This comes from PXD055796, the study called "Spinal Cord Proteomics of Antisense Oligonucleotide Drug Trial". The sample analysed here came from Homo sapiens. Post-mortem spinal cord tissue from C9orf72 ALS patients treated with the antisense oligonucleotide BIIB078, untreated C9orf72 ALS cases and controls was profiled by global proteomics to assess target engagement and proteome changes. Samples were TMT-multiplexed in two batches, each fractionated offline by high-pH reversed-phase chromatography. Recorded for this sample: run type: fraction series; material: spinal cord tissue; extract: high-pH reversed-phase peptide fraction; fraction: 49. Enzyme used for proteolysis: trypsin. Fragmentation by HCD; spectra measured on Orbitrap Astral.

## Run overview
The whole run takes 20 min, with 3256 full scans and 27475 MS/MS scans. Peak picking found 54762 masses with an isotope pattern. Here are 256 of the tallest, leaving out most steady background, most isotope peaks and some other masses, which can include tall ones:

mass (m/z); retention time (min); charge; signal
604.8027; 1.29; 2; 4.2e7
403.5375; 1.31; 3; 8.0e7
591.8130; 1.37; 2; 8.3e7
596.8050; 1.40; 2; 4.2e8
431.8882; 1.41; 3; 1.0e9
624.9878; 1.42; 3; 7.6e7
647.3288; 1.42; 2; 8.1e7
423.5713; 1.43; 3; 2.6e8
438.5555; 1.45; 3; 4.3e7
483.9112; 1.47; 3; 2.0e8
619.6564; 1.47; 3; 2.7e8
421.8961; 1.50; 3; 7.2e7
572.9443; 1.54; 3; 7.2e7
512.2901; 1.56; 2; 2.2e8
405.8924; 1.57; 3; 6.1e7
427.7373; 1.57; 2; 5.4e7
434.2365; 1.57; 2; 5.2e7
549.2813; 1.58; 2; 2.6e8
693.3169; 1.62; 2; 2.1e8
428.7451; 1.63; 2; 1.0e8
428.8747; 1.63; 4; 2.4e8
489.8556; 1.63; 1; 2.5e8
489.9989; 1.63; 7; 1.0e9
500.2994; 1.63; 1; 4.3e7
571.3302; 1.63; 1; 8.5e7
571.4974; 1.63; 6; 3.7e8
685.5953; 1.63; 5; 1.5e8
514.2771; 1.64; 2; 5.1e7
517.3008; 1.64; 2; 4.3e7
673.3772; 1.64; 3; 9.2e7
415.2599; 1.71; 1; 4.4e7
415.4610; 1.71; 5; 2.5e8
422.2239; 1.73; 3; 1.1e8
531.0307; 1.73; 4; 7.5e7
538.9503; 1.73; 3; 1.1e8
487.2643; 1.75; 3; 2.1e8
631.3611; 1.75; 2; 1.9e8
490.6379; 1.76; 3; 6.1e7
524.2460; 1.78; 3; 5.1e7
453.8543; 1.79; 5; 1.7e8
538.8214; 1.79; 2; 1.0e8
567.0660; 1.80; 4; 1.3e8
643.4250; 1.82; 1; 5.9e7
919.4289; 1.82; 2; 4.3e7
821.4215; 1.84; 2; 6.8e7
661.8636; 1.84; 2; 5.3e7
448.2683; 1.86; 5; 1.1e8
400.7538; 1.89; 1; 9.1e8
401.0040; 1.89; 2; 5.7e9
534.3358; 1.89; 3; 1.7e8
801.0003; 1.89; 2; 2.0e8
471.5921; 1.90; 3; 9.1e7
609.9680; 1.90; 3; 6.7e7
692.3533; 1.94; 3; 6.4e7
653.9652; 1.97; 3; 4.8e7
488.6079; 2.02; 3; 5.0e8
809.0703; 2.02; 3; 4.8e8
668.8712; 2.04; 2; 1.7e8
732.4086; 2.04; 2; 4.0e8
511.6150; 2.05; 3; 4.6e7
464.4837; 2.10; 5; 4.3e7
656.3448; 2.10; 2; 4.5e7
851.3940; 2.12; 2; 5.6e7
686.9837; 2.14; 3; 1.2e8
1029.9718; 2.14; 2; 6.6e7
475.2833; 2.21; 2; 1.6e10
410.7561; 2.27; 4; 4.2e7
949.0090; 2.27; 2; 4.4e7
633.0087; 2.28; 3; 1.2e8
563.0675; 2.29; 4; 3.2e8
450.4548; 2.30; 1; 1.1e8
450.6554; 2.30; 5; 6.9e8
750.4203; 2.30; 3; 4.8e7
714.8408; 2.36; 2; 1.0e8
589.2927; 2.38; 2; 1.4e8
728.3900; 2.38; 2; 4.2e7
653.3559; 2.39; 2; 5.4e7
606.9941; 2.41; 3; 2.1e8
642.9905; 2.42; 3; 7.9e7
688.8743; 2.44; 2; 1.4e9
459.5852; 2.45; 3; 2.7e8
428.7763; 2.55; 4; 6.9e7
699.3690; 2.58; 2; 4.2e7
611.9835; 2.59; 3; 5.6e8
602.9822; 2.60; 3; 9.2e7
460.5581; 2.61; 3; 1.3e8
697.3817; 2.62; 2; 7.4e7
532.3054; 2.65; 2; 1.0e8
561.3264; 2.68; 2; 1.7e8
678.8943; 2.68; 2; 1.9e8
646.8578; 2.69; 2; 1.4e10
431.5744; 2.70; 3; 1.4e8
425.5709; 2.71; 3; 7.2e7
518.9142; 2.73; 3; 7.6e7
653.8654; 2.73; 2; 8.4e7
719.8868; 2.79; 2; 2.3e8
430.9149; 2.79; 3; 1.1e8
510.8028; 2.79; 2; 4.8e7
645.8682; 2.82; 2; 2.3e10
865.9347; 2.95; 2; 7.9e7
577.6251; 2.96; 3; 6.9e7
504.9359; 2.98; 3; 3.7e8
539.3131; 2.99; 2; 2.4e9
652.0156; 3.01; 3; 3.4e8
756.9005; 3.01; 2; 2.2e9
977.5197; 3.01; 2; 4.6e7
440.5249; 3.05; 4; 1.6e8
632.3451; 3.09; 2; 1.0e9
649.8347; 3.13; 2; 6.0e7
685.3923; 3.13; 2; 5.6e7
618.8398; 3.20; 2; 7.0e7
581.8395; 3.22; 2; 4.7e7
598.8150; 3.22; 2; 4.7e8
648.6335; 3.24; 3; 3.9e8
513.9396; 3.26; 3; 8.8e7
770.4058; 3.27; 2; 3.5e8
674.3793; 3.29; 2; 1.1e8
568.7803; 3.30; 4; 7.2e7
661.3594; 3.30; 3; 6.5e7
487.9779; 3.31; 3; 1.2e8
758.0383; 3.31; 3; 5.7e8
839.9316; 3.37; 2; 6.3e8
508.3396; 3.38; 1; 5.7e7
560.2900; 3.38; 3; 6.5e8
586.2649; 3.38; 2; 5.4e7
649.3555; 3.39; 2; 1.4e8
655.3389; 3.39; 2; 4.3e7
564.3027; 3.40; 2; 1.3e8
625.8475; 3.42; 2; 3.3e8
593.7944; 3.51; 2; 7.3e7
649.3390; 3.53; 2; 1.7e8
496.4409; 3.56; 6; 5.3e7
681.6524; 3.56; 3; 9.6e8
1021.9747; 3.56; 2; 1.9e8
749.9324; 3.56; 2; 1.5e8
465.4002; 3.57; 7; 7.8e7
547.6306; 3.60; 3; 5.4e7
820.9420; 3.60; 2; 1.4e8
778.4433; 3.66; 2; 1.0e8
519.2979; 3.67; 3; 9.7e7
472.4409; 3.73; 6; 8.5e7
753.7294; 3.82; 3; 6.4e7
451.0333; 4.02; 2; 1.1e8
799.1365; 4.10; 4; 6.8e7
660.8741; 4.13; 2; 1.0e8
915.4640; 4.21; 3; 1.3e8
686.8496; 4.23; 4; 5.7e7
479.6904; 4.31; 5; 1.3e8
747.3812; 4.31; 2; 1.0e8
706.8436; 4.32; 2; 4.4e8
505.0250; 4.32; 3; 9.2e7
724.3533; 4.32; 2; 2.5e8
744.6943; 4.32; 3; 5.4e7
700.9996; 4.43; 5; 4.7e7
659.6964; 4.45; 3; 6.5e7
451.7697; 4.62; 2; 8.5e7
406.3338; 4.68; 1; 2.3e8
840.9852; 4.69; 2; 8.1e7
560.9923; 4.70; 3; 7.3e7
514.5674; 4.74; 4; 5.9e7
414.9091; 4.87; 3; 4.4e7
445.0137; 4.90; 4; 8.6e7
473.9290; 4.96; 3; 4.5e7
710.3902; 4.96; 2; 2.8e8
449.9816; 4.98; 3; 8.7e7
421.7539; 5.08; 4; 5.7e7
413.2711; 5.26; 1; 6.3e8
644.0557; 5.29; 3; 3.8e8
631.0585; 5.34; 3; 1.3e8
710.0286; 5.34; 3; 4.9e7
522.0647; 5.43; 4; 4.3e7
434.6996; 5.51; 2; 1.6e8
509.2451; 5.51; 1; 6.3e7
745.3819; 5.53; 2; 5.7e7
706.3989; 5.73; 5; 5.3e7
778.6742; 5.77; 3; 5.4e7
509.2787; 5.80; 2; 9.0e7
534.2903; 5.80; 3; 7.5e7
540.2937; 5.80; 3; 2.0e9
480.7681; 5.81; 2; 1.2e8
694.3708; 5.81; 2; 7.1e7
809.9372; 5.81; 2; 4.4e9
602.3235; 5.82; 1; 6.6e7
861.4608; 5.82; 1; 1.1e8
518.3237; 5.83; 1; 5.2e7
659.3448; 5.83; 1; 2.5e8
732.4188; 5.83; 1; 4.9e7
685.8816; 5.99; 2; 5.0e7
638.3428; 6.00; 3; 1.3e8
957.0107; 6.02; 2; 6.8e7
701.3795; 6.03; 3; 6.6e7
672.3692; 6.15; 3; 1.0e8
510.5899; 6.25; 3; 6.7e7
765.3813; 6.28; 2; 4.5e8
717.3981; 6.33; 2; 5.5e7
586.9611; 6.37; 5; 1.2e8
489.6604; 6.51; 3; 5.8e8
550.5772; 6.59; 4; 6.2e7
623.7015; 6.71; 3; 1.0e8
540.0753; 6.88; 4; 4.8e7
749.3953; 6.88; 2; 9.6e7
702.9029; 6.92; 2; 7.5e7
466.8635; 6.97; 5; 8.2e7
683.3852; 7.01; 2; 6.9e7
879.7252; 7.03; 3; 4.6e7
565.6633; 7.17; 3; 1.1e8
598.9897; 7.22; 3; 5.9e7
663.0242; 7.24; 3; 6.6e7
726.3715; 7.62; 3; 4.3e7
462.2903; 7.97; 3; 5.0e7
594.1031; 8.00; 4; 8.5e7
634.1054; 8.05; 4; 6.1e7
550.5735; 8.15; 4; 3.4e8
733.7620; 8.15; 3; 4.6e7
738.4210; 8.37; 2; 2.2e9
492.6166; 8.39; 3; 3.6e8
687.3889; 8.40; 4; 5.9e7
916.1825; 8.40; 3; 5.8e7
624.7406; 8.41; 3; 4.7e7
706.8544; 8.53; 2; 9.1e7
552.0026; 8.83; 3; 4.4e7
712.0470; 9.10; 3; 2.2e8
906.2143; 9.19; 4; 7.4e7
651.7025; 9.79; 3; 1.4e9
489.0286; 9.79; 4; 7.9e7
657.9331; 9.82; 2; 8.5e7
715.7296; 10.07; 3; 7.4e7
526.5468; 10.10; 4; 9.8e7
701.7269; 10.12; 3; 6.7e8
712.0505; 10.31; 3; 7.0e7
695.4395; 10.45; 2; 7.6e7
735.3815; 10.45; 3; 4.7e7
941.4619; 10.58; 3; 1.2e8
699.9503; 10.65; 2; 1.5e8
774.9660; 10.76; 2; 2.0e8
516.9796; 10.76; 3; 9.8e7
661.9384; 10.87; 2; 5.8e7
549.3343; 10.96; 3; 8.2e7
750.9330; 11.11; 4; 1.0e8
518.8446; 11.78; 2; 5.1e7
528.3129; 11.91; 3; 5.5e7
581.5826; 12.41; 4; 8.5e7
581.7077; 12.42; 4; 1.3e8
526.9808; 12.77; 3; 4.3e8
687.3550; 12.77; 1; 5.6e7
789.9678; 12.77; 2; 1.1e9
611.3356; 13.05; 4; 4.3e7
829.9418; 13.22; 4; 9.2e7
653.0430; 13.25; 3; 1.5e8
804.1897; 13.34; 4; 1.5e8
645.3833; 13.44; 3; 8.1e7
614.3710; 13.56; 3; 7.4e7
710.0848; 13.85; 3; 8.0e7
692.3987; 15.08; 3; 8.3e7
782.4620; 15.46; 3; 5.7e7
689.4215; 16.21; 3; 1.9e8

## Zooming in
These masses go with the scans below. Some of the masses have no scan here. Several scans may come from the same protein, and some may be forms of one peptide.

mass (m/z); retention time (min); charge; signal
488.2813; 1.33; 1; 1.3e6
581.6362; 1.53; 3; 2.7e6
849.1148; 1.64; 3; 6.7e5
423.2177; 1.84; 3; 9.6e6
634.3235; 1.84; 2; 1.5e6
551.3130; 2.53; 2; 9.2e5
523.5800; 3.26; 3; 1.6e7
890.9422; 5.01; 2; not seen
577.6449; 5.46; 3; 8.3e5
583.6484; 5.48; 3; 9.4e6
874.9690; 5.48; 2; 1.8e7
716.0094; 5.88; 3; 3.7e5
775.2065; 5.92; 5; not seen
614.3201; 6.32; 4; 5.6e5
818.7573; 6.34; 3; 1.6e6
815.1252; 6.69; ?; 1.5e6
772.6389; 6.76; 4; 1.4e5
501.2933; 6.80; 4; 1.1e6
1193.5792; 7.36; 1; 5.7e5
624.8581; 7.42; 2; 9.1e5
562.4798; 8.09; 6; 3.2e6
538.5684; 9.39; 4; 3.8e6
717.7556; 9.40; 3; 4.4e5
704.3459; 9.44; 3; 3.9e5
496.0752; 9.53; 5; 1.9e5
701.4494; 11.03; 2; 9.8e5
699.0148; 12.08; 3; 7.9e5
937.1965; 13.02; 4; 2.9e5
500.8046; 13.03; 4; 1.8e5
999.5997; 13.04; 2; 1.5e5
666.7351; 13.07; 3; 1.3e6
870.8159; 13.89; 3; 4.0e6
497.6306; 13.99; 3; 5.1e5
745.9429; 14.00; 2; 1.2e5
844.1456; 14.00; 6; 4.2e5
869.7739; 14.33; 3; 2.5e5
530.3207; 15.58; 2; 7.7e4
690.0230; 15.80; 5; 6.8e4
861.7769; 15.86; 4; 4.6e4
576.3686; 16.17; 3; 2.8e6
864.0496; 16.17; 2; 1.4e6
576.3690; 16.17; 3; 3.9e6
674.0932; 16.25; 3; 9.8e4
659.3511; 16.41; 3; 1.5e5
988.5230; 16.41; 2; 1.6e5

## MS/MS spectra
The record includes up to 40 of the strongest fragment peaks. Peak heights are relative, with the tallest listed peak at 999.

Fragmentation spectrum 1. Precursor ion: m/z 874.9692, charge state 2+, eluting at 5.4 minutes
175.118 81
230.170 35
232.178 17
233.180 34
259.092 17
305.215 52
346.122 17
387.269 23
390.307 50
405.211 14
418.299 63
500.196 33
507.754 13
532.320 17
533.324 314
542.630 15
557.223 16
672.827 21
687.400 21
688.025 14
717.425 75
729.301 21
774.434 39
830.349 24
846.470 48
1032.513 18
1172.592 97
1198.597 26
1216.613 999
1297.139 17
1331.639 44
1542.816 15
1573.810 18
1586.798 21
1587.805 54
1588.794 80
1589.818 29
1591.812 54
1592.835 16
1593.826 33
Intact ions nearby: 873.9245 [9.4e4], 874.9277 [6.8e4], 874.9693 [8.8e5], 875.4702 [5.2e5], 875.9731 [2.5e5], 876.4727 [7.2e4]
Peak identities: 175.118 -> y1 +R | 387.269 -> y3 +LV | 717.425 -> y6 +TQT | 846.470 -> y7 +E | 1216.613 -> y11 | 1331.639 -> y12 +D | 418.299 -> b1 +(+304.21)-L | 533.324 -> b2 +D | 687.400 -> b4 +PG | 774.434 -> b5 +S | 1032.513 -> b7 +EE | 1198.597 -> y11-H2O | 390.307 -> a1 | 259.092 -> int EE | 346.122 -> int SEE | 500.196 -> int PGSEE | 305.215 -> cleaved tag
Suggested sequence: (+304.21)-LDPGSEETQTLVR
ID confidence: almost certain, 99%
From: Elongation factor 1-gamma (EEF1G, P26641)

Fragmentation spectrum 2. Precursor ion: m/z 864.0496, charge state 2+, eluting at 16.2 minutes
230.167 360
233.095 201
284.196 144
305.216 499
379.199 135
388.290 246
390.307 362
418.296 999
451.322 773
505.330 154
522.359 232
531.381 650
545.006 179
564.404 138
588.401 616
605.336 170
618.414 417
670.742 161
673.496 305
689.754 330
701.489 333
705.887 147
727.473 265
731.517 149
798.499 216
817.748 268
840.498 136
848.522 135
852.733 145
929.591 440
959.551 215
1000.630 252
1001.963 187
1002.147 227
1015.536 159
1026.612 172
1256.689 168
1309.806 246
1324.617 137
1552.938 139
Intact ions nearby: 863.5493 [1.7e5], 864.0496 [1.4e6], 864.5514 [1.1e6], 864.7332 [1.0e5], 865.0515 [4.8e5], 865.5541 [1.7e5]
Peak identities: 451.322 -> y1 +K(+304.21) | 564.404 -> y2 +L | 727.473 -> y3 +Y | 798.499 -> y4 +A | 1026.612 -> y6 +LD | 1309.806 -> y9 +LGL | 418.296 -> b1 +(+304.21)-I | 531.381 -> b2 +L | 588.401 -> b3 +G | 701.489 -> b4 +L | 929.591 -> b6 +LD | 1000.630 -> b7 +A | 390.307 -> a1 | 284.196 -> int LGL
Suggested sequence: (+304.21)-ILGLLDAYLK(+304.21)
ID confidence: almost certain, 99%
From: Elongation factor 1-gamma (EEF1G, P26641)

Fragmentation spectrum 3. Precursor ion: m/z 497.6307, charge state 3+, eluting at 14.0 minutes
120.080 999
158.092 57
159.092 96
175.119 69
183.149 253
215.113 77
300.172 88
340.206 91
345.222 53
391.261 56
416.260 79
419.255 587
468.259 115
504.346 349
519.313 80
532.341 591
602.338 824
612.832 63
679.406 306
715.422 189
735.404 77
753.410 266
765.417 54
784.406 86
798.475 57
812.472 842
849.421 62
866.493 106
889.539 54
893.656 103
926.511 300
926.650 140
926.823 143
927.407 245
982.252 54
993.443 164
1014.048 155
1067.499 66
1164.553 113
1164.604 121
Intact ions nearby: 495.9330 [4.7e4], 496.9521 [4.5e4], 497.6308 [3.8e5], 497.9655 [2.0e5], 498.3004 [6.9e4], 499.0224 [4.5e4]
Peak identities: 175.119 -> y1 +R | 345.222 -> y3 +LG | 416.260 -> y4 +A | 602.338 -> y5 +W | 715.422 -> y6 +I | 812.472 -> y7 +P | 419.255 -> b1 +(+304.21)-N | 532.341 -> b2 +I | 679.406 -> b3 +F | 889.539 -> b5 +PI | 158.092 -> y1-NH3 | 215.113 -> y2-NH3 | 391.261 -> a1 | 504.346 -> a2 | 468.259 -> int PIWA | 120.080 -> imm. F | 159.092 -> imm. W
Suggested sequence: (+304.21)-NIFPIWALGR
ID confidence: almost certain, 99%
From: Lanosterol synthase (LSS, P48449)

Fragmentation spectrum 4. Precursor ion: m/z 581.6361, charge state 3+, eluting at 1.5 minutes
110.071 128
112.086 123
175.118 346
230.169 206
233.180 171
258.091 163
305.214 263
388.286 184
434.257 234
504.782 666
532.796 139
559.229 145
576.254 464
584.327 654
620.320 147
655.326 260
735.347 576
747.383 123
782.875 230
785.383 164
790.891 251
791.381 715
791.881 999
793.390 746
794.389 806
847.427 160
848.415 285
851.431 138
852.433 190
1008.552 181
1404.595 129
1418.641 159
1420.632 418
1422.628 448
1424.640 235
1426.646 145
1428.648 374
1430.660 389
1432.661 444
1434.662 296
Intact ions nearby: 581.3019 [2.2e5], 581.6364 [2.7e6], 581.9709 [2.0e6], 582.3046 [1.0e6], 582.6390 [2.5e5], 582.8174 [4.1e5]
Peak identities: 175.118 -> y1 +R | 576.254 -> y5 | 1008.552 -> y6 +K(+304.21) | 504.782 -> y6 2+ | 655.326 -> y9 2+ +GED | 434.257 -> b1 +(+304.21)-E | 620.320 -> b3 +GE | 735.347 -> b4 +D | 584.327 -> b5 2+ +K(+304.21) | 559.229 -> y5-NH3 | 747.383 -> b8-H2O 2+ | 112.086 -> imm. R-NH3 | 305.214 -> cleaved tag
Suggested sequence: (+304.21)-EGEDK(+304.21)PC(+57.02)SGR
ID confidence: almost certain, 99%
From: Integrin beta-4 (ITGB4, P16144)

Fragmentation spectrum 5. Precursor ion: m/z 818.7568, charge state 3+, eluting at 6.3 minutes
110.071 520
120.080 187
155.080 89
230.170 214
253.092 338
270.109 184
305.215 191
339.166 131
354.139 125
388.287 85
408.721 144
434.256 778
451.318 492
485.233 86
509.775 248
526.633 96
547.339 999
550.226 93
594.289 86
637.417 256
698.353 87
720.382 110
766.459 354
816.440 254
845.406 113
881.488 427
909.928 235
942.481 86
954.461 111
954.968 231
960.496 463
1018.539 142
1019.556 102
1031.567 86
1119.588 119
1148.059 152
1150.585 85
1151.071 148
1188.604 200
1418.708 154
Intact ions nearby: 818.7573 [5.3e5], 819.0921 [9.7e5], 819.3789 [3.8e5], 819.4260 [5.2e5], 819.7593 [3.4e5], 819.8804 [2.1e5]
Peak identities: 451.318 -> y1 +K(+304.21) | 637.417 -> y3 +SV | 766.459 -> y4 +E | 881.488 -> y5 +D | 1018.539 -> y6 +H | 509.775 -> y6 2+ | 1119.588 -> y7 +T | 698.353 -> y9 2+ +EF | 954.461 -> y15 2+ | 434.256 -> b1 +(+304.21)-E | 547.339 -> b2 +L | 816.440 -> b5 +PGD | 960.496 -> b7 +SG | 1188.604 -> b9 +VE | 942.481 -> b7-H2O | 1418.708 -> b11-H2O | 155.080 -> int PG | 253.092 -> int HD | 270.109 -> int PGD | 354.139 -> int THD | 110.071 -> imm. H | 120.080 -> imm. F | 305.215 -> cleaved tag | 954.968 -> y15 2+ iso1
Suggested sequence: (+304.21)-ELPGDSGVEFTHDESVK(+304.21)
ID confidence: almost certain, 99%
From: F-box only protein 2 (FBXO2, Q9UK22)

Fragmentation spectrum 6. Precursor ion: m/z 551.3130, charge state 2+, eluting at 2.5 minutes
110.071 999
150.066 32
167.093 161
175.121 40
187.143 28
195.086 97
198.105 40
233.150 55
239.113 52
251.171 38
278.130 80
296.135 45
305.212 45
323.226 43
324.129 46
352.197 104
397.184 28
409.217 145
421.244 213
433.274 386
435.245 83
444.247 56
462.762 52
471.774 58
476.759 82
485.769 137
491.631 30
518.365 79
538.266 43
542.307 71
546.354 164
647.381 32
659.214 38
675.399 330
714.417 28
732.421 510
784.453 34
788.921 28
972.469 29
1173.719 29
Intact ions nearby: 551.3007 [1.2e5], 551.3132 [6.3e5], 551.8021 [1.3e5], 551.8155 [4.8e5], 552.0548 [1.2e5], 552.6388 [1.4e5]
Peak identities: 233.150 -> y2 +TI | 433.274 -> b1 +(+304.21)-Q | 546.354 -> b2 +I | 675.399 -> b3 +E | 732.421 -> b4 +G | 435.245 -> b5 2+ +H | 485.769 -> b6 2+ +T | 352.197 -> y3-H2O | 409.217 -> y4-H2O | 538.266 -> y5-H2O | 714.417 -> b4-H2O | 476.759 -> b6-H2O 2+ | 518.365 -> a2 | 542.307 -> p-H2O 2+ | 167.093 -> int GH-CO | 195.086 -> int GH | 239.113 -> int HT | 296.135 -> int GHT | 324.129 -> int EGH | 110.071 -> imm. H
Suggested sequence: (+304.21)-QIEGHTI
ID confidence: almost certain, 98%
From: NADH dehydrogenase [ubiquinone] flavoprotein 1, mitochondrial (NDUFV1, P49821)

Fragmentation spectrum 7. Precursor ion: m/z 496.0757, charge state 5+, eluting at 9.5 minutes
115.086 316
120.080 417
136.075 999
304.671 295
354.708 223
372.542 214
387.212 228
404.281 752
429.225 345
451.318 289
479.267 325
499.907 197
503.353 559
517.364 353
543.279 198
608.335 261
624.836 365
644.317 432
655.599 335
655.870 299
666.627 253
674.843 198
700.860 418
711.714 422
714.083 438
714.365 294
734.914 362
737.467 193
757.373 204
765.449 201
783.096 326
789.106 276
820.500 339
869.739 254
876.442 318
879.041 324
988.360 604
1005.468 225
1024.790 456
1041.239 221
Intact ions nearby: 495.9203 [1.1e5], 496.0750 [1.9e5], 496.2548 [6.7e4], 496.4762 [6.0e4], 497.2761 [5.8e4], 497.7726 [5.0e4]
Peak identities: 429.225 -> y7 2+ | 757.373 -> y12 2+ | 404.281 -> b1 +(+304.21)-V | 503.353 -> b2 +V | 479.267 -> y4-NH3 | 136.075 -> imm. Y
Suggested sequence: (+304.21)-VVYALLNLYEHHHSAHLR
ID confidence: about even, 60%
From: Lanosterol synthase (LSS, P48449), if the peptide is right

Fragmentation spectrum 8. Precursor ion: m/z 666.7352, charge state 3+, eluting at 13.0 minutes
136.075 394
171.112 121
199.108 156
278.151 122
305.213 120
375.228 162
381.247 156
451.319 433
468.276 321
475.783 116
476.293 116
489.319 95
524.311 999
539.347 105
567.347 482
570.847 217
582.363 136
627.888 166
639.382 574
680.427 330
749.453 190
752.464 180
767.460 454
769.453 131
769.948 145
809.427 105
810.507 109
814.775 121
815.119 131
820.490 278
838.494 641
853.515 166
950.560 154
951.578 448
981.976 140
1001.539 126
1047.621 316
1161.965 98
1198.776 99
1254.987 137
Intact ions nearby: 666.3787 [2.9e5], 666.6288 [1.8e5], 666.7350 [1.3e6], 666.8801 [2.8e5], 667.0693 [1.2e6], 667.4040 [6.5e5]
Peak identities: 451.319 -> y1 +K(+304.21) | 582.363 -> y2 +M | 639.382 -> y3 +G | 752.464 -> y4 +L | 853.515 -> y5 +T | 950.560 -> y6 +P | 475.783 -> y6 2+ | 1047.621 -> y7 +P | 524.311 -> y7 2+ | 468.276 -> b1 +(+304.21)-Y | 567.347 -> b2 +V | 680.427 -> b3 +I | 767.460 -> b4 +S | 838.494 -> b5 +A | 951.578 -> b6 +I | 749.453 -> b4-H2O | 820.490 -> b5-H2O | 539.347 -> a2 | 810.507 -> a5 | 171.112 -> int LG | 199.108 -> int PT | 136.075 -> imm. Y | 305.213 -> cleaved tag
Suggested sequence: (+304.21)-YVISAIPPTLGMK(+304.21)
ID confidence: almost certain, 99%
From: Amine oxidase [flavin-containing] B (MAOB, P27338)

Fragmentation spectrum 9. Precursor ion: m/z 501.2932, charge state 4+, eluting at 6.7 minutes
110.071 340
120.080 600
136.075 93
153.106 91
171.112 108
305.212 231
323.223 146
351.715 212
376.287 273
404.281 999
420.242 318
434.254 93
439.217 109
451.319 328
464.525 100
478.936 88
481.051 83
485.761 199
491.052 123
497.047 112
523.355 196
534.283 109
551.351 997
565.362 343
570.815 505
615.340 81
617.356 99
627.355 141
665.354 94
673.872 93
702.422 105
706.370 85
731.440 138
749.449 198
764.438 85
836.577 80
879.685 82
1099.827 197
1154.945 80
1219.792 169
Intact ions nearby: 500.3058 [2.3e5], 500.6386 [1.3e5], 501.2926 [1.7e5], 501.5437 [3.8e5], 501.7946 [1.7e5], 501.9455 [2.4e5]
Peak identities: 451.319 -> y1 +K(+304.21) | 565.362 -> y2 +N | 702.422 -> y3 +H | 351.715 -> y3 2+ | 420.242 -> y4 2+ +H | 485.761 -> y5 2+ +M | 570.815 -> y7 2+ +GI | 627.355 -> y8 2+ +L | 404.281 -> b1 +(+304.21)-V | 551.351 -> b2 +F | 749.449 -> b4 +PT | 731.440 -> b4-H2O | 376.287 -> a1 | 523.355 -> a2 | 171.112 -> int LG | 110.071 -> imm. H | 120.080 -> imm. F | 305.212 -> cleaved tag
Suggested sequence: (+304.21)-VFPTLGIMHHNK(+304.21)
ID confidence: almost certain, 99%
From: Elongation factor 1-gamma (EEF1G, P26641)

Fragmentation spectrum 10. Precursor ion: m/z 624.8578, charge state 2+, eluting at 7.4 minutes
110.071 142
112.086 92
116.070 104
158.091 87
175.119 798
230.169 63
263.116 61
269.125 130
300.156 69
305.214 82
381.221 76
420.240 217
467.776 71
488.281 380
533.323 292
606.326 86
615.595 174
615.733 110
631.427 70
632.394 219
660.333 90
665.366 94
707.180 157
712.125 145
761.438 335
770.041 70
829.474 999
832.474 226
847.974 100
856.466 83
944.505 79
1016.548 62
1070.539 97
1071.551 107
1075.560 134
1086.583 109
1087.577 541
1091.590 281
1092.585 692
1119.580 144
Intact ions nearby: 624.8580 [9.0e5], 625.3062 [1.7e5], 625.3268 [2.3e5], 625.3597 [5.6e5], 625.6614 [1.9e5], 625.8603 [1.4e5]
Peak identities: 175.119 -> y1 +R | 488.281 -> y4 +ALE | 829.474 -> y7 +LVE | 420.240 -> b1 +(+304.21)-D | 533.323 -> b2 +L | 632.394 -> b3 +V | 761.438 -> b4 +E | 832.474 -> b5 +A | 158.091 -> y1-NH3 | 300.156 -> y5-H2O 2+ | 112.086 -> imm. R-NH3 | 305.214 -> cleaved tag
Suggested sequence: (+304.21)-DLVEALER
ID confidence: almost certain, 99%
From: Katanin p60 ATPase-containing subunit A-like 1 (KATNAL1, Q9BW62) (or a close relative)

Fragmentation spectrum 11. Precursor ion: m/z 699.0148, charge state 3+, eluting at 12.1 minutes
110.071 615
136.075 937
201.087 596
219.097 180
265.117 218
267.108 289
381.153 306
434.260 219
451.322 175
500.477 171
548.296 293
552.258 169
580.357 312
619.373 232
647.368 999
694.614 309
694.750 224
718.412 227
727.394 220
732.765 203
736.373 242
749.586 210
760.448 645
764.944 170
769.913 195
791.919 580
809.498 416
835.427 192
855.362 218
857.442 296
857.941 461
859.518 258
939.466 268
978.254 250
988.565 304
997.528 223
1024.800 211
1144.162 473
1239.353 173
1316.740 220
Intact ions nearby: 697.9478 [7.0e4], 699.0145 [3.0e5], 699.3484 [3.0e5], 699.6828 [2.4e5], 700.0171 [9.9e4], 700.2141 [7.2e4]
Peak identities: 219.097 -> y2 +EA | 434.260 -> b1 +(+304.21)-E | 548.296 -> b2 +N | 647.368 -> b3 +V | 760.448 -> b4 +L | 859.518 -> b5 +V | 988.565 -> b6 +E | 1316.740 -> b9 +TLN | 727.394 -> b10 2+ +H | 791.919 -> b11 2+ +E | 857.442 -> b12 2+ +M | 201.087 -> y2-H2O | 381.153 -> y6-H2O 2+ | 619.373 -> a3 | 267.108 -> int HE | 110.071 -> imm. H | 136.075 -> imm. Y | 857.941 -> b12 2+ iso1
Suggested sequence: (+304.21)-ENVLVETLNHEMYEA
ID confidence: almost certain, 99%
From: Amine oxidase [flavin-containing] B (MAOB, P27338)

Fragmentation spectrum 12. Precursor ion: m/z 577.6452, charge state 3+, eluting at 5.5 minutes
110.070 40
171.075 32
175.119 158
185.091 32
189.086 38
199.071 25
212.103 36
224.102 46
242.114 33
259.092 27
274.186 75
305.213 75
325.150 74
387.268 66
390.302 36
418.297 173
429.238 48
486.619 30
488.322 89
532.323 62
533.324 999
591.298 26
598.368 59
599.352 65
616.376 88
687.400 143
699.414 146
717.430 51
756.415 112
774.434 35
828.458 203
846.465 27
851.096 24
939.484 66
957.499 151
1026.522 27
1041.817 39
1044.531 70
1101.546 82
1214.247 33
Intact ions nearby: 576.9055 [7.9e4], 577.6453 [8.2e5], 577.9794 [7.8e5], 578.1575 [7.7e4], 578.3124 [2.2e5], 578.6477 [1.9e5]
Peak identities: 175.119 -> y1 +R | 274.186 -> y2 +V | 387.268 -> y3 +L | 488.322 -> y4 +T | 616.376 -> y5 +Q | 699.414 -> y6 +T(-18.01) | 828.458 -> y7 +E | 957.499 -> y8 +E | 1044.531 -> y9 +S | 1101.546 -> y10 +G | 418.297 -> b1 +(+304.21)-L | 533.324 -> b2 +D | 687.400 -> b4 +PG | 774.434 -> b5 +S | 598.368 -> y5-H2O | 599.352 -> y5-NH3 | 939.484 -> y8-H2O | 1026.522 -> y9-H2O | 591.298 -> y11-NH3 2+ | 756.415 -> b5-H2O | 390.302 -> a1 | 212.103 -> int T(-18.01)Q | 224.102 -> int PGS-H2O | 242.114 -> int PGS | 259.092 -> int EE | 305.213 -> cleaved tag
Suggested sequence: (+304.21)-LDPGSEET(-18.01)QTLVR
ID confidence: about even, 45%
Close rivals: (+304.21)-LDPGSE(-18.01)ETQTLVR, less likely, 30%; (+304.21)-LDPGSEE(-18.01)TQTLVR, less likely, 10%
The peaks do not settle the modification site.
From: Elongation factor 1-gamma (EEF1G, P26641)

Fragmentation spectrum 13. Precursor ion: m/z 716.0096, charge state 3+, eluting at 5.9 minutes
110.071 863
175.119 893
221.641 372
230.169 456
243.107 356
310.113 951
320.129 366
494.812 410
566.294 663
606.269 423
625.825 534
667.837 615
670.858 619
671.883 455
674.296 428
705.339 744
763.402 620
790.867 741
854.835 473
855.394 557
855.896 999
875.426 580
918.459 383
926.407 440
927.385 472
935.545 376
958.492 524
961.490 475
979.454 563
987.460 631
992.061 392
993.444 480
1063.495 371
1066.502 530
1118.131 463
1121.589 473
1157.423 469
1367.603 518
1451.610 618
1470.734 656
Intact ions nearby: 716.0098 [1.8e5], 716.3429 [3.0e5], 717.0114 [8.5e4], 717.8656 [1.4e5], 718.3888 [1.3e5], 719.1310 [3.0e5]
Peak identities: 175.119 -> y1 +R | 566.294 -> y4 +EYV | 926.407 -> y7 +NMD | 667.837 -> b9 2+ | 790.867 -> b11 2+ +MD | 855.394 -> b12 2+ +E | 763.402 -> b4-NH3 | 855.896 -> b12 2+ iso1
Suggested sequence: (+304.21)-STMRPDIDNMDEYVR
ID confidence: more likely than not, 65%
From: Splicing factor 3B subunit 1 (SF3B1, O75533), if the peptide is right

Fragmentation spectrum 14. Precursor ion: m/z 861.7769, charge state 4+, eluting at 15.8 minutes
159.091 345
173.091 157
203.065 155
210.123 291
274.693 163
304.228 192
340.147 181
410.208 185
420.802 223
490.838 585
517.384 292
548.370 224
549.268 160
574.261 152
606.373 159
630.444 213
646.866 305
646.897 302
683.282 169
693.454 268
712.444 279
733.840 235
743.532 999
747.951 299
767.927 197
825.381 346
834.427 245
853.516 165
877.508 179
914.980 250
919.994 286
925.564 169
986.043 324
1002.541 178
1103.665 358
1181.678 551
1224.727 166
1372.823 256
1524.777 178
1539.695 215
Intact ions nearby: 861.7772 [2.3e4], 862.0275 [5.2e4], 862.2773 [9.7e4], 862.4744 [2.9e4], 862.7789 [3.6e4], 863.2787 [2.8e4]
Peak identities: 548.370 -> y2 +PK(+304.21) | 274.693 -> y2 2+ | 490.838 -> y3 2+ +K(+304.21) | 925.564 -> y11 2+ | 1103.665 -> y15 2+ | 630.444 -> b3 +(+304.21)-VLL | 743.532 -> b4 +L
Suggested sequence: (+304.21)-VLLLPPDVSALATQAEIESIVK(+304.21)PK(+304.21)
ID confidence: highly likely, 90%
From: Reticulon-4 (RTN4, Q9NQC3)

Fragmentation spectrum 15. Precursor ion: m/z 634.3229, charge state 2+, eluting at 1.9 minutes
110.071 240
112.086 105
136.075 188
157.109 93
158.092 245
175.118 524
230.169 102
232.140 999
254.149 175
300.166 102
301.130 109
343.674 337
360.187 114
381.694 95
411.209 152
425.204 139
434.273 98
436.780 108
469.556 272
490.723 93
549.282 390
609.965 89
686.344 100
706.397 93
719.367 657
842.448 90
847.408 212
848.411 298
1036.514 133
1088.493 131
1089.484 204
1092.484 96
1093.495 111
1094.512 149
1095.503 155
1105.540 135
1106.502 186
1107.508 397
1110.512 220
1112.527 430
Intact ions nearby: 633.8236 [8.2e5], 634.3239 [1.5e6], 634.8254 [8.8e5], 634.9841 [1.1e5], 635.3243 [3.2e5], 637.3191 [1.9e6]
Peak identities: 175.118 -> y1 +R | 719.367 -> y5 | 360.187 -> y5 2+ | 549.282 -> b2 +(+304.21)-ED | 686.344 -> b3 +H | 425.204 -> b4 2+ +Y | 490.723 -> b5 2+ +M | 157.109 -> y1-H2O | 158.092 -> y1-NH3 | 110.071 -> imm. H | 112.086 -> imm. R-NH3 | 136.075 -> imm. Y
Suggested sequence: (+304.21)-EDHYMLR
ID confidence: highly likely, 90%
From: Integrin beta-4 (ITGB4, P16144)

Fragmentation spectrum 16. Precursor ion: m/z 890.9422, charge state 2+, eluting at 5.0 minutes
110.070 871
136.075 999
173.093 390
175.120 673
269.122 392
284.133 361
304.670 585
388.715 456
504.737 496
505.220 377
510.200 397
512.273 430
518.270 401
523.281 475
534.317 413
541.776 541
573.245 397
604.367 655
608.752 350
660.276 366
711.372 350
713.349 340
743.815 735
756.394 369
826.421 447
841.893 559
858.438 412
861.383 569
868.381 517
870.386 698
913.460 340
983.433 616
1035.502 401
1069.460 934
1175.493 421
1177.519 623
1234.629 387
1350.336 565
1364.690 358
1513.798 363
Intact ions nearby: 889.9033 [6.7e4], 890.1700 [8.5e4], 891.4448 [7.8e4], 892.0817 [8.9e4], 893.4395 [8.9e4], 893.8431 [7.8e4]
Peak identities: 175.120 -> y1 +R | 518.270 -> y4 +TQN | 1177.519 -> y10 | 604.367 -> b3 +(+304.21)-ALD | 1035.502 -> b7 | 1364.690 -> b10 +IDT
Suggested sequence: (+304.21)-ALDMGNEIDTQNR
ID confidence: more likely than not, 75%
From: Synaptosomal-associated protein 25 (SNAP25, P60880), if the peptide is right

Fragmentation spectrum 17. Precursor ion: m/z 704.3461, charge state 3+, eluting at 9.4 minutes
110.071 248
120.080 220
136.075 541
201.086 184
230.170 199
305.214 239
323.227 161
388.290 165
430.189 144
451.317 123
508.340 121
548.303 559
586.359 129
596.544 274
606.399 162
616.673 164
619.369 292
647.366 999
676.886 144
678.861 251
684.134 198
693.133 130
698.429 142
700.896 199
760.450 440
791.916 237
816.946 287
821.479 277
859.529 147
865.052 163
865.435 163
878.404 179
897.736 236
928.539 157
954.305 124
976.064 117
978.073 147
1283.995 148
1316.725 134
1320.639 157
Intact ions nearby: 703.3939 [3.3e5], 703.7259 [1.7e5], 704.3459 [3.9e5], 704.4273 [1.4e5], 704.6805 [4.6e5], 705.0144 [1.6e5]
Compared with scan 11, the neutral mass is about 15.99 Da heavier. The peaks in common include scan 11's b2, b3, b4, b5, b9 and b11 2+. Shifted by that mass, divided by the ion's charge: that scan's b12 2+ to 865.435.
Peak identities: 548.303 -> b2 +(+304.21)-EN | 647.366 -> b3 +V | 760.450 -> b4 +L | 859.529 -> b5 +V | 1316.725 -> b9 | 791.916 -> b11 2+ +HE | 865.435 -> b12 2+ +M(+15.99) | 201.086 -> y2-H2O | 619.369 -> a3 | 110.071 -> imm. H | 136.075 -> imm. Y | 305.214 -> cleaved tag
Suggested sequence: (+304.21)-ENVLVETLNHEM(+15.99)YEA
ID confidence: almost certain, 99%
From: Amine oxidase [flavin-containing] B (MAOB, P27338)

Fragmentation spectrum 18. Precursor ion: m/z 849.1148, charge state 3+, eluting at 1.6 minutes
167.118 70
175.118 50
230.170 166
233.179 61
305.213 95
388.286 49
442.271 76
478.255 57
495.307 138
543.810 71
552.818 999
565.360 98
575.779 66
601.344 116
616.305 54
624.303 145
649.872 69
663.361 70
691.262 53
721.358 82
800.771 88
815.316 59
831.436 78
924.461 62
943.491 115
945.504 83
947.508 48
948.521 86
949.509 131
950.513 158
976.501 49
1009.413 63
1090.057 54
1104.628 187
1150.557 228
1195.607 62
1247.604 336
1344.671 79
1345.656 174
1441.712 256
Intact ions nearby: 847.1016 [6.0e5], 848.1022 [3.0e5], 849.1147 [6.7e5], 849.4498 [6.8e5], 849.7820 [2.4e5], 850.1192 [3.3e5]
Peak identities: 565.360 -> y2 +NK(+304.21) | 924.461 -> y5 +DDE | 1150.557 -> y7 +PE | 575.779 -> y7 2+ | 1247.604 -> y8 +P | 624.303 -> y8 2+ | 1344.671 -> y9 +P | 1441.712 -> y10 +P | 721.358 -> y10 2+ | 442.271 -> b1 +(+304.21)-H | 495.307 -> b3 2+ +K(+304.21)D | 1104.628 -> b4 +D | 552.818 -> b4 2+ | 601.344 -> b5 2+ +P | 649.872 -> b6 2+ +P | 543.810 -> b4-H2O 2+ | 663.361 -> int K(+304.21)DD | 305.213 -> cleaved tag
Suggested sequence: (+304.21)-HK(+304.21)DDPPPPEDDENK(+304.21)
ID confidence: almost certain, 99%
From: S-phase kinase-associated protein 1 (SKP1, P63208)

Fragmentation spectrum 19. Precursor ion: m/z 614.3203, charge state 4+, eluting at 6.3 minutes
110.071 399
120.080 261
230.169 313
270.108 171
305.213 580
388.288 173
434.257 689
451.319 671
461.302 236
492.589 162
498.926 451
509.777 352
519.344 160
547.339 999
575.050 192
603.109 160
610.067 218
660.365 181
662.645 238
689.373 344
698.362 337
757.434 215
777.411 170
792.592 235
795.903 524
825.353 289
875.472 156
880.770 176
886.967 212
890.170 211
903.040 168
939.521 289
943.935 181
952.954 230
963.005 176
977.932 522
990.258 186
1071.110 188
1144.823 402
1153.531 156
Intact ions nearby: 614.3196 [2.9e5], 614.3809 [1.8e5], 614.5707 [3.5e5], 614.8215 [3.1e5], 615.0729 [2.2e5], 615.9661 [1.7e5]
The same neutral mass as scan 5, at another charge and at about the same time. Recurring here: scan 5's b1, b2, y1, y6 2+ and y9 2+.
Peak identities: 451.319 -> y1 +K(+304.21) | 509.777 -> y6 2+ | 698.362 -> y9 2+ +EFT | 498.926 -> y10 3+ +V | 434.257 -> b1 +(+304.21)-E | 547.339 -> b2 +L | 952.954 -> b15 2+ | 943.935 -> b15-H2O 2+ | 519.344 -> a2 | 610.067 -> p-NH3 4+ | 270.108 -> int PGD | 110.071 -> imm. H | 120.080 -> imm. F | 305.213 -> cleaved tag
Suggested sequence: (+304.21)-ELPGDSGVEFTHDESVK(+304.21)
ID confidence: highly likely, 85%
From: F-box only protein 2 (FBXO2, Q9UK22)

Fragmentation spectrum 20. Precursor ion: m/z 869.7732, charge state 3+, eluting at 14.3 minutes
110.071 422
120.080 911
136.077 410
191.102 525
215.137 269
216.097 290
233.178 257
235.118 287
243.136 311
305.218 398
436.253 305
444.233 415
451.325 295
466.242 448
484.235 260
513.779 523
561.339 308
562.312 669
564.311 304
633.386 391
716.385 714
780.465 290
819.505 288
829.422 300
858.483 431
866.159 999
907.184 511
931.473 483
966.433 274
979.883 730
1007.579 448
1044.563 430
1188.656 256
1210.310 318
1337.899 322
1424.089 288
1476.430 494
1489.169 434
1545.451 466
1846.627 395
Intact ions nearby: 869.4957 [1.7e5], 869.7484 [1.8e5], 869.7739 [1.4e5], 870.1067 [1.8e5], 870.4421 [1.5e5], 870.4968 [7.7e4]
Peak identities: 191.102 -> y2 +TA | 562.312 -> b2 +(+304.21)-EQ | 716.385 -> b4 +PG | 931.473 -> b6 +NT | 1044.563 -> b7 +I | 216.097 -> int SAG | 120.080 -> imm. F
Suggested sequence: (+304.21)-EQPGNTISAGQEDFPSVLLETA
ID confidence: about even, 60%
From: Reticulon-4 (RTN4, Q9NQC3), if the peptide is right

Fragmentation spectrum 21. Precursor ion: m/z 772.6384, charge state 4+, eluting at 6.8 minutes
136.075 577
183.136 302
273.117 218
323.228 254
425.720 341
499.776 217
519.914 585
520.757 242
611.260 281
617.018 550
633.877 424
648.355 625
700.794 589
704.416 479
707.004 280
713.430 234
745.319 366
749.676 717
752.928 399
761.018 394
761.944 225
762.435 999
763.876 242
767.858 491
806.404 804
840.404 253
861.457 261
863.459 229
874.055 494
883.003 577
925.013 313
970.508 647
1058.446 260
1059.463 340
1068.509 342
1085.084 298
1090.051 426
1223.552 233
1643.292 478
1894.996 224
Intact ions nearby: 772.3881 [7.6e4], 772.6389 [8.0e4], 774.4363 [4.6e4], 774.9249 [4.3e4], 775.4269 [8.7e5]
Peak identities: 745.319 -> y5 | 1058.446 -> y8 +NAQ | 611.260 -> y9 2+ +Y | 648.355 -> b3 +(+304.21)-VED | 704.416 -> b7 2+ | 761.944 -> b8 2+ +D | 273.117 -> y2-NH3 | 752.928 -> b8-H2O 2+ | 762.435 -> int DVDK(+304.21) | 136.075 -> imm. Y
Suggested sequence: (+304.21)-VEDVDK(+304.21)LDQ(+0.98)RGYNAQEYYDR picked at isotope +2
ID confidence: less likely, 35%
From: Glycogen phosphorylase, muscle form (PYGM, P11217), if the peptide is right

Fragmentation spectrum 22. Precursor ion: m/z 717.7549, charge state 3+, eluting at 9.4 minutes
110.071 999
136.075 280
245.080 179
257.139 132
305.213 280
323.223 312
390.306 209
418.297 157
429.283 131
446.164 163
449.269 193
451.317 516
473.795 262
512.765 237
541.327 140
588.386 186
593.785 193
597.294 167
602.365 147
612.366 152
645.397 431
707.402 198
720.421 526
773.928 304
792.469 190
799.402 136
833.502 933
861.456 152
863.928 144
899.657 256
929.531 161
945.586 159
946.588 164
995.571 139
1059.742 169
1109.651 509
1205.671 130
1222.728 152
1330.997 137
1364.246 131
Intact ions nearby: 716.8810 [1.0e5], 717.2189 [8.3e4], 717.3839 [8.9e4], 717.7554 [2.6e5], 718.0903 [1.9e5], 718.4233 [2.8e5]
Peak identities: 451.317 -> y1 +K(+304.21) | 588.386 -> y2 +H | 645.397 -> y3 +G | 792.469 -> y4 +F | 929.531 -> y5 +H | 1205.671 -> y7 +YL | 418.297 -> b1 +(+304.21)-L | 720.421 -> b5 | 833.502 -> b6 +L | 946.588 -> b7 +I | 1109.651 -> b8 +Y | 1222.728 -> b9 +L | 390.306 -> a1 | 110.071 -> imm. H | 136.075 -> imm. Y | 305.213 -> cleaved tag
Suggested sequence: (+304.21)-LSSAGLIYLHFGHK(+304.21)
ID confidence: almost certain, 99%
From: MYG1 exonuclease (MYG1, Q9HB07)

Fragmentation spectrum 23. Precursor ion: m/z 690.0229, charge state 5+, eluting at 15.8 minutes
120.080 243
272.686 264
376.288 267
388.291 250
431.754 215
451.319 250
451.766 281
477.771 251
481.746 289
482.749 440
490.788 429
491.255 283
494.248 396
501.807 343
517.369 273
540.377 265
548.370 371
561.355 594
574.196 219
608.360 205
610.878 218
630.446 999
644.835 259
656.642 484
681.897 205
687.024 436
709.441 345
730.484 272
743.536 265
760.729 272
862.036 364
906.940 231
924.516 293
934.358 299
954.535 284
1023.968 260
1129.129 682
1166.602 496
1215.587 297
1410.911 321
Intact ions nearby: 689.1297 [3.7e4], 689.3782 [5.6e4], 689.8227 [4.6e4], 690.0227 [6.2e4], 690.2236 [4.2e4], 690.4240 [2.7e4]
Peak identities: 451.319 -> y1 +K(+304.21) | 548.370 -> y2 +P | 540.377 -> y4 2+ +VK(+304.21) | 517.369 -> b2 +(+304.21)-VL | 630.446 -> b3 +L | 743.536 -> b4 +L | 376.288 -> a1
Suggested sequence: (+304.21)-VLLLPPDVSALATQAEIESIVK(+304.21)PK(+304.21) picked at isotope +2
ID confidence: highly likely, 90%
From: Reticulon-4 (RTN4, Q9NQC3)

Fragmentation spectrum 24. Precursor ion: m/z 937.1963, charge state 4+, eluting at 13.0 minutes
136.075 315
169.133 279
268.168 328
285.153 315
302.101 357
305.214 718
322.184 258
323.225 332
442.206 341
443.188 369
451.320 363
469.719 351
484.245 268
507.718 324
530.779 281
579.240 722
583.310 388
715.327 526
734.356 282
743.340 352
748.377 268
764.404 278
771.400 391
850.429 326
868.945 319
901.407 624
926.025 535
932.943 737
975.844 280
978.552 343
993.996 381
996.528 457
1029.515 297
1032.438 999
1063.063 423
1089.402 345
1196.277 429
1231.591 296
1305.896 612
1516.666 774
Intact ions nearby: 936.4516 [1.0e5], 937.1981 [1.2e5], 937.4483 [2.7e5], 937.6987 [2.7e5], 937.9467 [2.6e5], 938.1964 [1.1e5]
Peak identities: 579.240 -> y5 | 993.996 -> y15 2+ | 1029.515 -> y16 2+ +A | 583.310 -> b2 +(+304.21)-DY | 743.340 -> b3 +C(+57.02) | 901.407 -> b5 +GT | 1032.438 -> b6 +M | 715.327 -> a3 | 932.943 -> p-NH3 4+ | 268.168 -> int APV | 764.404 -> int DDTK(+304.21) | 136.075 -> imm. Y | 305.214 -> cleaved tag
Suggested sequence: (+304.21)-DYC(+57.02)GTMIIDGEEAPVAYTLDDTK(+304.21)PEGNY
ID confidence: highly likely, 90%
From: Amine oxidase [flavin-containing] B (MAOB, P27338)

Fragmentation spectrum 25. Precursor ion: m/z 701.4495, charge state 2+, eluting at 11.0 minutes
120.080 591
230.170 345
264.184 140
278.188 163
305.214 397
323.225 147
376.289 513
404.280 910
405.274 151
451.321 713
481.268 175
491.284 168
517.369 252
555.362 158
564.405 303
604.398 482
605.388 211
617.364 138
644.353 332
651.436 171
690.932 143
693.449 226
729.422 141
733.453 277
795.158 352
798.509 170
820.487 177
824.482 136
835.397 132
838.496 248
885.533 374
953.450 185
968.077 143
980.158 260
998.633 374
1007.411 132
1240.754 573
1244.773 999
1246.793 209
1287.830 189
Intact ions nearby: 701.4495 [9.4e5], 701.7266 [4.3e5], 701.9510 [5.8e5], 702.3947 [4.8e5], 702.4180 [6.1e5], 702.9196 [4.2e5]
Peak identities: 451.321 -> y1 +K(+304.21) | 564.405 -> y2 +L | 651.436 -> y3 +S | 798.509 -> y4 +F | 885.533 -> y5 +S | 998.633 -> y6 +L | 404.280 -> b1 +(+304.21)-V | 517.369 -> b2 +L | 604.398 -> b3 +S | 838.496 -> b5 +FS | 733.453 -> b4-H2O | 820.487 -> b5-H2O | 376.289 -> a1 | 120.080 -> imm. F | 305.214 -> cleaved tag
Suggested sequence: (+304.21)-VLSFSLK(+304.21)
ID confidence: almost certain, 99%
From: 2'-5'-oligoadenylate synthase 2 (OAS2, P29728)

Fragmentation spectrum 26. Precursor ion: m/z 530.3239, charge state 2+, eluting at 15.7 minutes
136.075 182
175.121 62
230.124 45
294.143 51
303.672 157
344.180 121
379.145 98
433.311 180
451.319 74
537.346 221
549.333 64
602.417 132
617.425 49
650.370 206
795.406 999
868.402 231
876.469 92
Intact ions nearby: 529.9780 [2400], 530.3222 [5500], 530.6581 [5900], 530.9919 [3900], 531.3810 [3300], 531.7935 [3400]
Peak identities: none
Suggested sequence: not identified

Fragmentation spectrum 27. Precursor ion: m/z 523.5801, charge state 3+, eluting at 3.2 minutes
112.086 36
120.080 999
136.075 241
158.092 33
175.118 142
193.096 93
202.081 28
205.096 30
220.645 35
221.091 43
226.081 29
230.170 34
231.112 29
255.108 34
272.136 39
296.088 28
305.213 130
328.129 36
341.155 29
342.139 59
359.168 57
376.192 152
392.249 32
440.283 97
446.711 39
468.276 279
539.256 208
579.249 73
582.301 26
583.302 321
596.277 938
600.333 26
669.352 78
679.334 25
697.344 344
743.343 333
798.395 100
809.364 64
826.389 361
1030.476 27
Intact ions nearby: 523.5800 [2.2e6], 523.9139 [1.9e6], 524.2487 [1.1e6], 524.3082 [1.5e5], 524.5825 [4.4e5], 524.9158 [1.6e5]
Peak identities: none
Suggested sequence: not identified

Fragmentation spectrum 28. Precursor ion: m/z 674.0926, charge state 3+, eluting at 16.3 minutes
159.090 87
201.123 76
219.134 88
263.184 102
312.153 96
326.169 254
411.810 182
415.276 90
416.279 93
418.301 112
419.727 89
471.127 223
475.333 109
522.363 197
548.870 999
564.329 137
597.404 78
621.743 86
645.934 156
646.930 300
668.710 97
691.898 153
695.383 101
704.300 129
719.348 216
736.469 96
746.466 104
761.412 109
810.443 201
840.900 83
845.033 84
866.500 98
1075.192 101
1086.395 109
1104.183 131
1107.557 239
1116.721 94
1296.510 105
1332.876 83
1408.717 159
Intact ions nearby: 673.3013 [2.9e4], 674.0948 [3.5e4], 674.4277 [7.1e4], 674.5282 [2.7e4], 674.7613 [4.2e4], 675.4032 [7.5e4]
Peak identities: 219.134 -> y2 +SL | 475.333 -> b3 2+ +(+304.21)-K(+304.21)LV | 548.870 -> b4 2+ +F | 597.404 -> b5 2+ +P | 646.930 -> b6 2+ +V | 845.033 -> b10 2+ | 201.123 -> y2-H2O | 326.169 -> int PLD
Suggested sequence: (+304.21)-K(+304.21)LVFPVPLDALSL
ID confidence: almost certain, 99%
From: Isoform B of Caspase-10 (CASP10, Q92851-2) (or a close relative)

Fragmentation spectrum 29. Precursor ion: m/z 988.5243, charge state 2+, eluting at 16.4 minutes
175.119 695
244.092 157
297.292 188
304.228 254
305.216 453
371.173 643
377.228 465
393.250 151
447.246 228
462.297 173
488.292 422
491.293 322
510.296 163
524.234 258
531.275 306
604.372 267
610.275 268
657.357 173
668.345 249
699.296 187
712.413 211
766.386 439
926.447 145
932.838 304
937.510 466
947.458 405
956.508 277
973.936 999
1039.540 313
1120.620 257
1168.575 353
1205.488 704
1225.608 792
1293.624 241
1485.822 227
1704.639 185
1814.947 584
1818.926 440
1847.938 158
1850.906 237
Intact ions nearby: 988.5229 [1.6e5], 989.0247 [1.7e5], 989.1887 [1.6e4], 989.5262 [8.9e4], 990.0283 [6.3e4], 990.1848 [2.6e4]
Peak identities: 175.119 -> y1 +R | 926.447 -> y7 | 1039.540 -> y8 +L | 1168.575 -> y9 +E | 1225.608 -> y10 +G | 491.293 -> b1 +(+304.21)-W | 604.372 -> b2 +L | 937.510 -> b5 +FGE | 699.296 -> y5-NH3 | 371.173 -> int PLC(+57.02) | 305.216 -> cleaved tag
Suggested sequence: (+304.21)-WLFGELPLC(+57.02)YFAR
ID confidence: almost certain, 99%
From: TBC1 domain family member 24 (TBC1D24, Q9ULP9)

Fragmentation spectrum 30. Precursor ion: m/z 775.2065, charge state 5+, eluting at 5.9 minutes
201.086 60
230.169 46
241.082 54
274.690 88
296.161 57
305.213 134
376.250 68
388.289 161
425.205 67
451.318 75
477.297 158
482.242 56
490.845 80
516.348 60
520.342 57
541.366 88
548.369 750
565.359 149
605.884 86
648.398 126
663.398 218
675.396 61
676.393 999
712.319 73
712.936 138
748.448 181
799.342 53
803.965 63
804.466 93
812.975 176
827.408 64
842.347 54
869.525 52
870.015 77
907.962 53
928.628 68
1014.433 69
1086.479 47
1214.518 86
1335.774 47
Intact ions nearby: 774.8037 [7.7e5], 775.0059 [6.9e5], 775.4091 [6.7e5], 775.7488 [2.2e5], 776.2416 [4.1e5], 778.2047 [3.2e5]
Peak identities: none
Suggested sequence: unassigned

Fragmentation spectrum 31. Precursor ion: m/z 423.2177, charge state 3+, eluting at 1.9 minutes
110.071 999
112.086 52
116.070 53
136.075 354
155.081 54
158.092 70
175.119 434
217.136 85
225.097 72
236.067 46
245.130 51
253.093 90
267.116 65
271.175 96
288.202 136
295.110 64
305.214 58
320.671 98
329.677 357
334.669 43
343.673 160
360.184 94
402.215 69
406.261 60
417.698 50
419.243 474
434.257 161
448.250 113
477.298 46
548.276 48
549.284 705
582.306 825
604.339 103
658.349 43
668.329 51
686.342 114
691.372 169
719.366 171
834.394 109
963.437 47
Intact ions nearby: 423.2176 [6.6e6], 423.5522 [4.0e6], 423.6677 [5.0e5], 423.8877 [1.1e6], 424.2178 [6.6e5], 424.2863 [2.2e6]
Same neutral mass as scan 15, in a different charge state and at about the same time. The peaks in common include scan 15's b2, b3, y1, y5 and y5 2+.
Peak identities: 175.119 -> y1 +R | 288.202 -> y2 +L | 419.243 -> y3 +M | 582.306 -> y4 +Y | 719.366 -> y5 +H | 360.184 -> y5 2+ | 834.394 -> y6 +D | 417.698 -> y6 2+ | 434.257 -> b1 +(+304.21)-E | 549.284 -> b2 +D | 686.342 -> b3 +H | 343.673 -> b3 2+ | 158.092 -> y1-NH3 | 271.175 -> y2-NH3 | 402.215 -> y3-NH3 | 668.329 -> b3-H2O | 334.669 -> b3-H2O 2+ | 406.261 -> a1 | 658.349 -> a3 | 217.136 -> int ML-CO | 225.097 -> int DH-CO | 245.130 -> int ML | 253.093 -> int DH | 267.116 -> int YM-CO | 295.110 -> int YM | 110.071 -> imm. H | 112.086 -> imm. R-NH3 | 136.075 -> imm. Y | 305.214 -> cleaved tag
Suggested sequence: (+304.21)-EDHYMLR
ID confidence: almost certain, 99%
From: Integrin beta-4 (ITGB4, P16144)

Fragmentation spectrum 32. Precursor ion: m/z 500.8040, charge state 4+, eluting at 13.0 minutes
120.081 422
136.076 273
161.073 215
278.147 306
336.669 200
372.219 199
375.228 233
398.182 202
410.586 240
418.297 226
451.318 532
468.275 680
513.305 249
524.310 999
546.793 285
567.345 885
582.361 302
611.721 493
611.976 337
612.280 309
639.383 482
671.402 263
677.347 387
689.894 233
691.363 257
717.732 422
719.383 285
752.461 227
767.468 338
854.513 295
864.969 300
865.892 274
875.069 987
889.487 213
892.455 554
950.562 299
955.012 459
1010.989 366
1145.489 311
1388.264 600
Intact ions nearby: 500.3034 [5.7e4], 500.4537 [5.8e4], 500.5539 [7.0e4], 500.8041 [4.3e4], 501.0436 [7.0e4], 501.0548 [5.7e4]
Peak identities: 451.318 -> y1 +K(+304.21) | 582.361 -> y2 +M | 639.383 -> y3 +G | 752.461 -> y4 +L | 950.562 -> y6 +PT | 524.310 -> y7 2+ +P | 468.275 -> b1 +(+304.21)-Y | 567.345 -> b2 +V | 767.468 -> b4 +IS | 136.076 -> imm. Y
Suggested sequence: (+304.21)-YVISAIPPTLGMK(+304.21) picked at isotope +2
ID confidence: almost certain, 99%
From: Amine oxidase [flavin-containing] B (MAOB, P27338)

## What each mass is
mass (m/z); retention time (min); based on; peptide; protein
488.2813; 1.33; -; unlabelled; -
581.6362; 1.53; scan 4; (+304.21)-EGEDK(+304.21)PC(+57.02)SGR; ITGB4
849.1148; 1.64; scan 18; (+304.21)-HK(+304.21)DDPPPPEDDENK(+304.21); SKP1
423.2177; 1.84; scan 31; (+304.21)-EDHYMLR; ITGB4
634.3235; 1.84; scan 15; (+304.21)-EDHYMLR; ITGB4
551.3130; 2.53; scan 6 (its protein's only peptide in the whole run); (+304.21)-QIEGHTI; NDUFV1 (rests on one peptide)
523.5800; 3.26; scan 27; unlabelled; -
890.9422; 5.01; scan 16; (+304.21)-ALDMGNEIDTQNR (uncertain); SNAP25, if the peptide is right
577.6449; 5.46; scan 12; (+304.21)-LDPGSEET(-18.01)QTLVR (site uncertain); EEF1G
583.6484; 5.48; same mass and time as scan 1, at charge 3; (+304.21)-LDPGSEETQTLVR; EEF1G
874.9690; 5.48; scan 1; (+304.21)-LDPGSEETQTLVR; EEF1G
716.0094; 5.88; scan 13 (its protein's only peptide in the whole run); (+304.21)-STMRPDIDNMDEYVR (uncertain); SF3B1, if the peptide is right (rests on one peptide)
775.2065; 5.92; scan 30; unlabelled; -
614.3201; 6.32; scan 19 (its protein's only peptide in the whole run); (+304.21)-ELPGDSGVEFTHDESVK(+304.21); FBXO2 (rests on one peptide)
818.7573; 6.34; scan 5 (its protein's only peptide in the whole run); (+304.21)-ELPGDSGVEFTHDESVK(+304.21); FBXO2 (rests on one peptide)
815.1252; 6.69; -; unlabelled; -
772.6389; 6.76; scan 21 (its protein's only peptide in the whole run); (+304.21)-VEDVDK(+304.21)LDQ(+0.98)RGYNAQEYYDR picked at isotope +2 (only a guess); PYGM, if the peptide is right (rests on one peptide)
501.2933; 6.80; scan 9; (+304.21)-VFPTLGIMHHNK(+304.21); EEF1G
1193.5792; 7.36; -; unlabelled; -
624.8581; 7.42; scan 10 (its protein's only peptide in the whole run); (+304.21)-DLVEALER; KATNAL1 (or a close relative) (rests on one peptide)
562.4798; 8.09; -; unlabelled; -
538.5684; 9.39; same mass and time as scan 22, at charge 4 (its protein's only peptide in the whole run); (+304.21)-LSSAGLIYLHFGHK(+304.21); MYG1 (rests on one peptide)
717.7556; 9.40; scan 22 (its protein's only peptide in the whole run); (+304.21)-LSSAGLIYLHFGHK(+304.21); MYG1 (rests on one peptide)
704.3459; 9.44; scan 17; (+304.21)-ENVLVETLNHEM(+15.99)YEA; MAOB
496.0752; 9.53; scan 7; (+304.21)-VVYALLNLYEHHHSAHLR (uncertain); LSS, if the peptide is right
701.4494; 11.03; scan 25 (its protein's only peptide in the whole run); (+304.21)-VLSFSLK(+304.21); OAS2 (rests on one peptide)
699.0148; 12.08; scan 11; (+304.21)-ENVLVETLNHEMYEA; MAOB
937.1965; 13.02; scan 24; (+304.21)-DYC(+57.02)GTMIIDGEEAPVAYTLDDTK(+304.21)PEGNY; MAOB
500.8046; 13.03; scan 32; (+304.21)-YVISAIPPTLGMK(+304.21) picked at isotope +2; MAOB
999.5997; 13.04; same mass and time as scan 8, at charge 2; (+304.21)-YVISAIPPTLGMK(+304.21); MAOB
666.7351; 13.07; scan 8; (+304.21)-YVISAIPPTLGMK(+304.21); MAOB
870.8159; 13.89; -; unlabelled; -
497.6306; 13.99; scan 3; (+304.21)-NIFPIWALGR; LSS
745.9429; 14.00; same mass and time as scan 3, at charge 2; (+304.21)-NIFPIWALGR; LSS
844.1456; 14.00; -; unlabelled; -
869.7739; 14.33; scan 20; (+304.21)-EQPGNTISAGQEDFPSVLLETA (uncertain); RTN4, if the peptide is right
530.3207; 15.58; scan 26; unlabelled; -
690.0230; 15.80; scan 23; (+304.21)-VLLLPPDVSALATQAEIESIVK(+304.21)PK(+304.21) picked at isotope +2; RTN4
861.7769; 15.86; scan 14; (+304.21)-VLLLPPDVSALATQAEIESIVK(+304.21)PK(+304.21); RTN4
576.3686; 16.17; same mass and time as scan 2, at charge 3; (+304.21)-ILGLLDAYLK(+304.21); EEF1G
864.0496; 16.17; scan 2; (+304.21)-ILGLLDAYLK(+304.21); EEF1G
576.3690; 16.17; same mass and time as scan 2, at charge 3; (+304.21)-ILGLLDAYLK(+304.21); EEF1G
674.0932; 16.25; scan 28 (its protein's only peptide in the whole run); (+304.21)-K(+304.21)LVFPVPLDALSL; CASP10 (or a close relative) (rests on one peptide)
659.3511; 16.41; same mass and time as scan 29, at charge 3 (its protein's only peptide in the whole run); (+304.21)-WLFGELPLC(+57.02)YFAR; TBC1D24 (rests on one peptide)
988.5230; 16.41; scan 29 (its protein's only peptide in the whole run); (+304.21)-WLFGELPLC(+57.02)YFAR; TBC1D24 (rests on one peptide)

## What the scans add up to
- Scans 1, 2, 9 and 12: 3 peptides of Elongation factor 1-gamma (EEF1G, P26641). These scans cover residues 114-125, 138-147 and 402-414 of its 437 residues.
- Scans 4, 15 and 31: 2 peptides of Integrin beta-4 (ITGB4, P16144). These scans cover residues 506-515 and 759-765 of its 1822 residues.
- Scans 8, 11, 17, 24 and 32: 3 peptides of Amine oxidase [flavin-containing] B (MAOB, P27338). These scans cover residues 243-257, 259-271 and 310-337 of its 520 residues.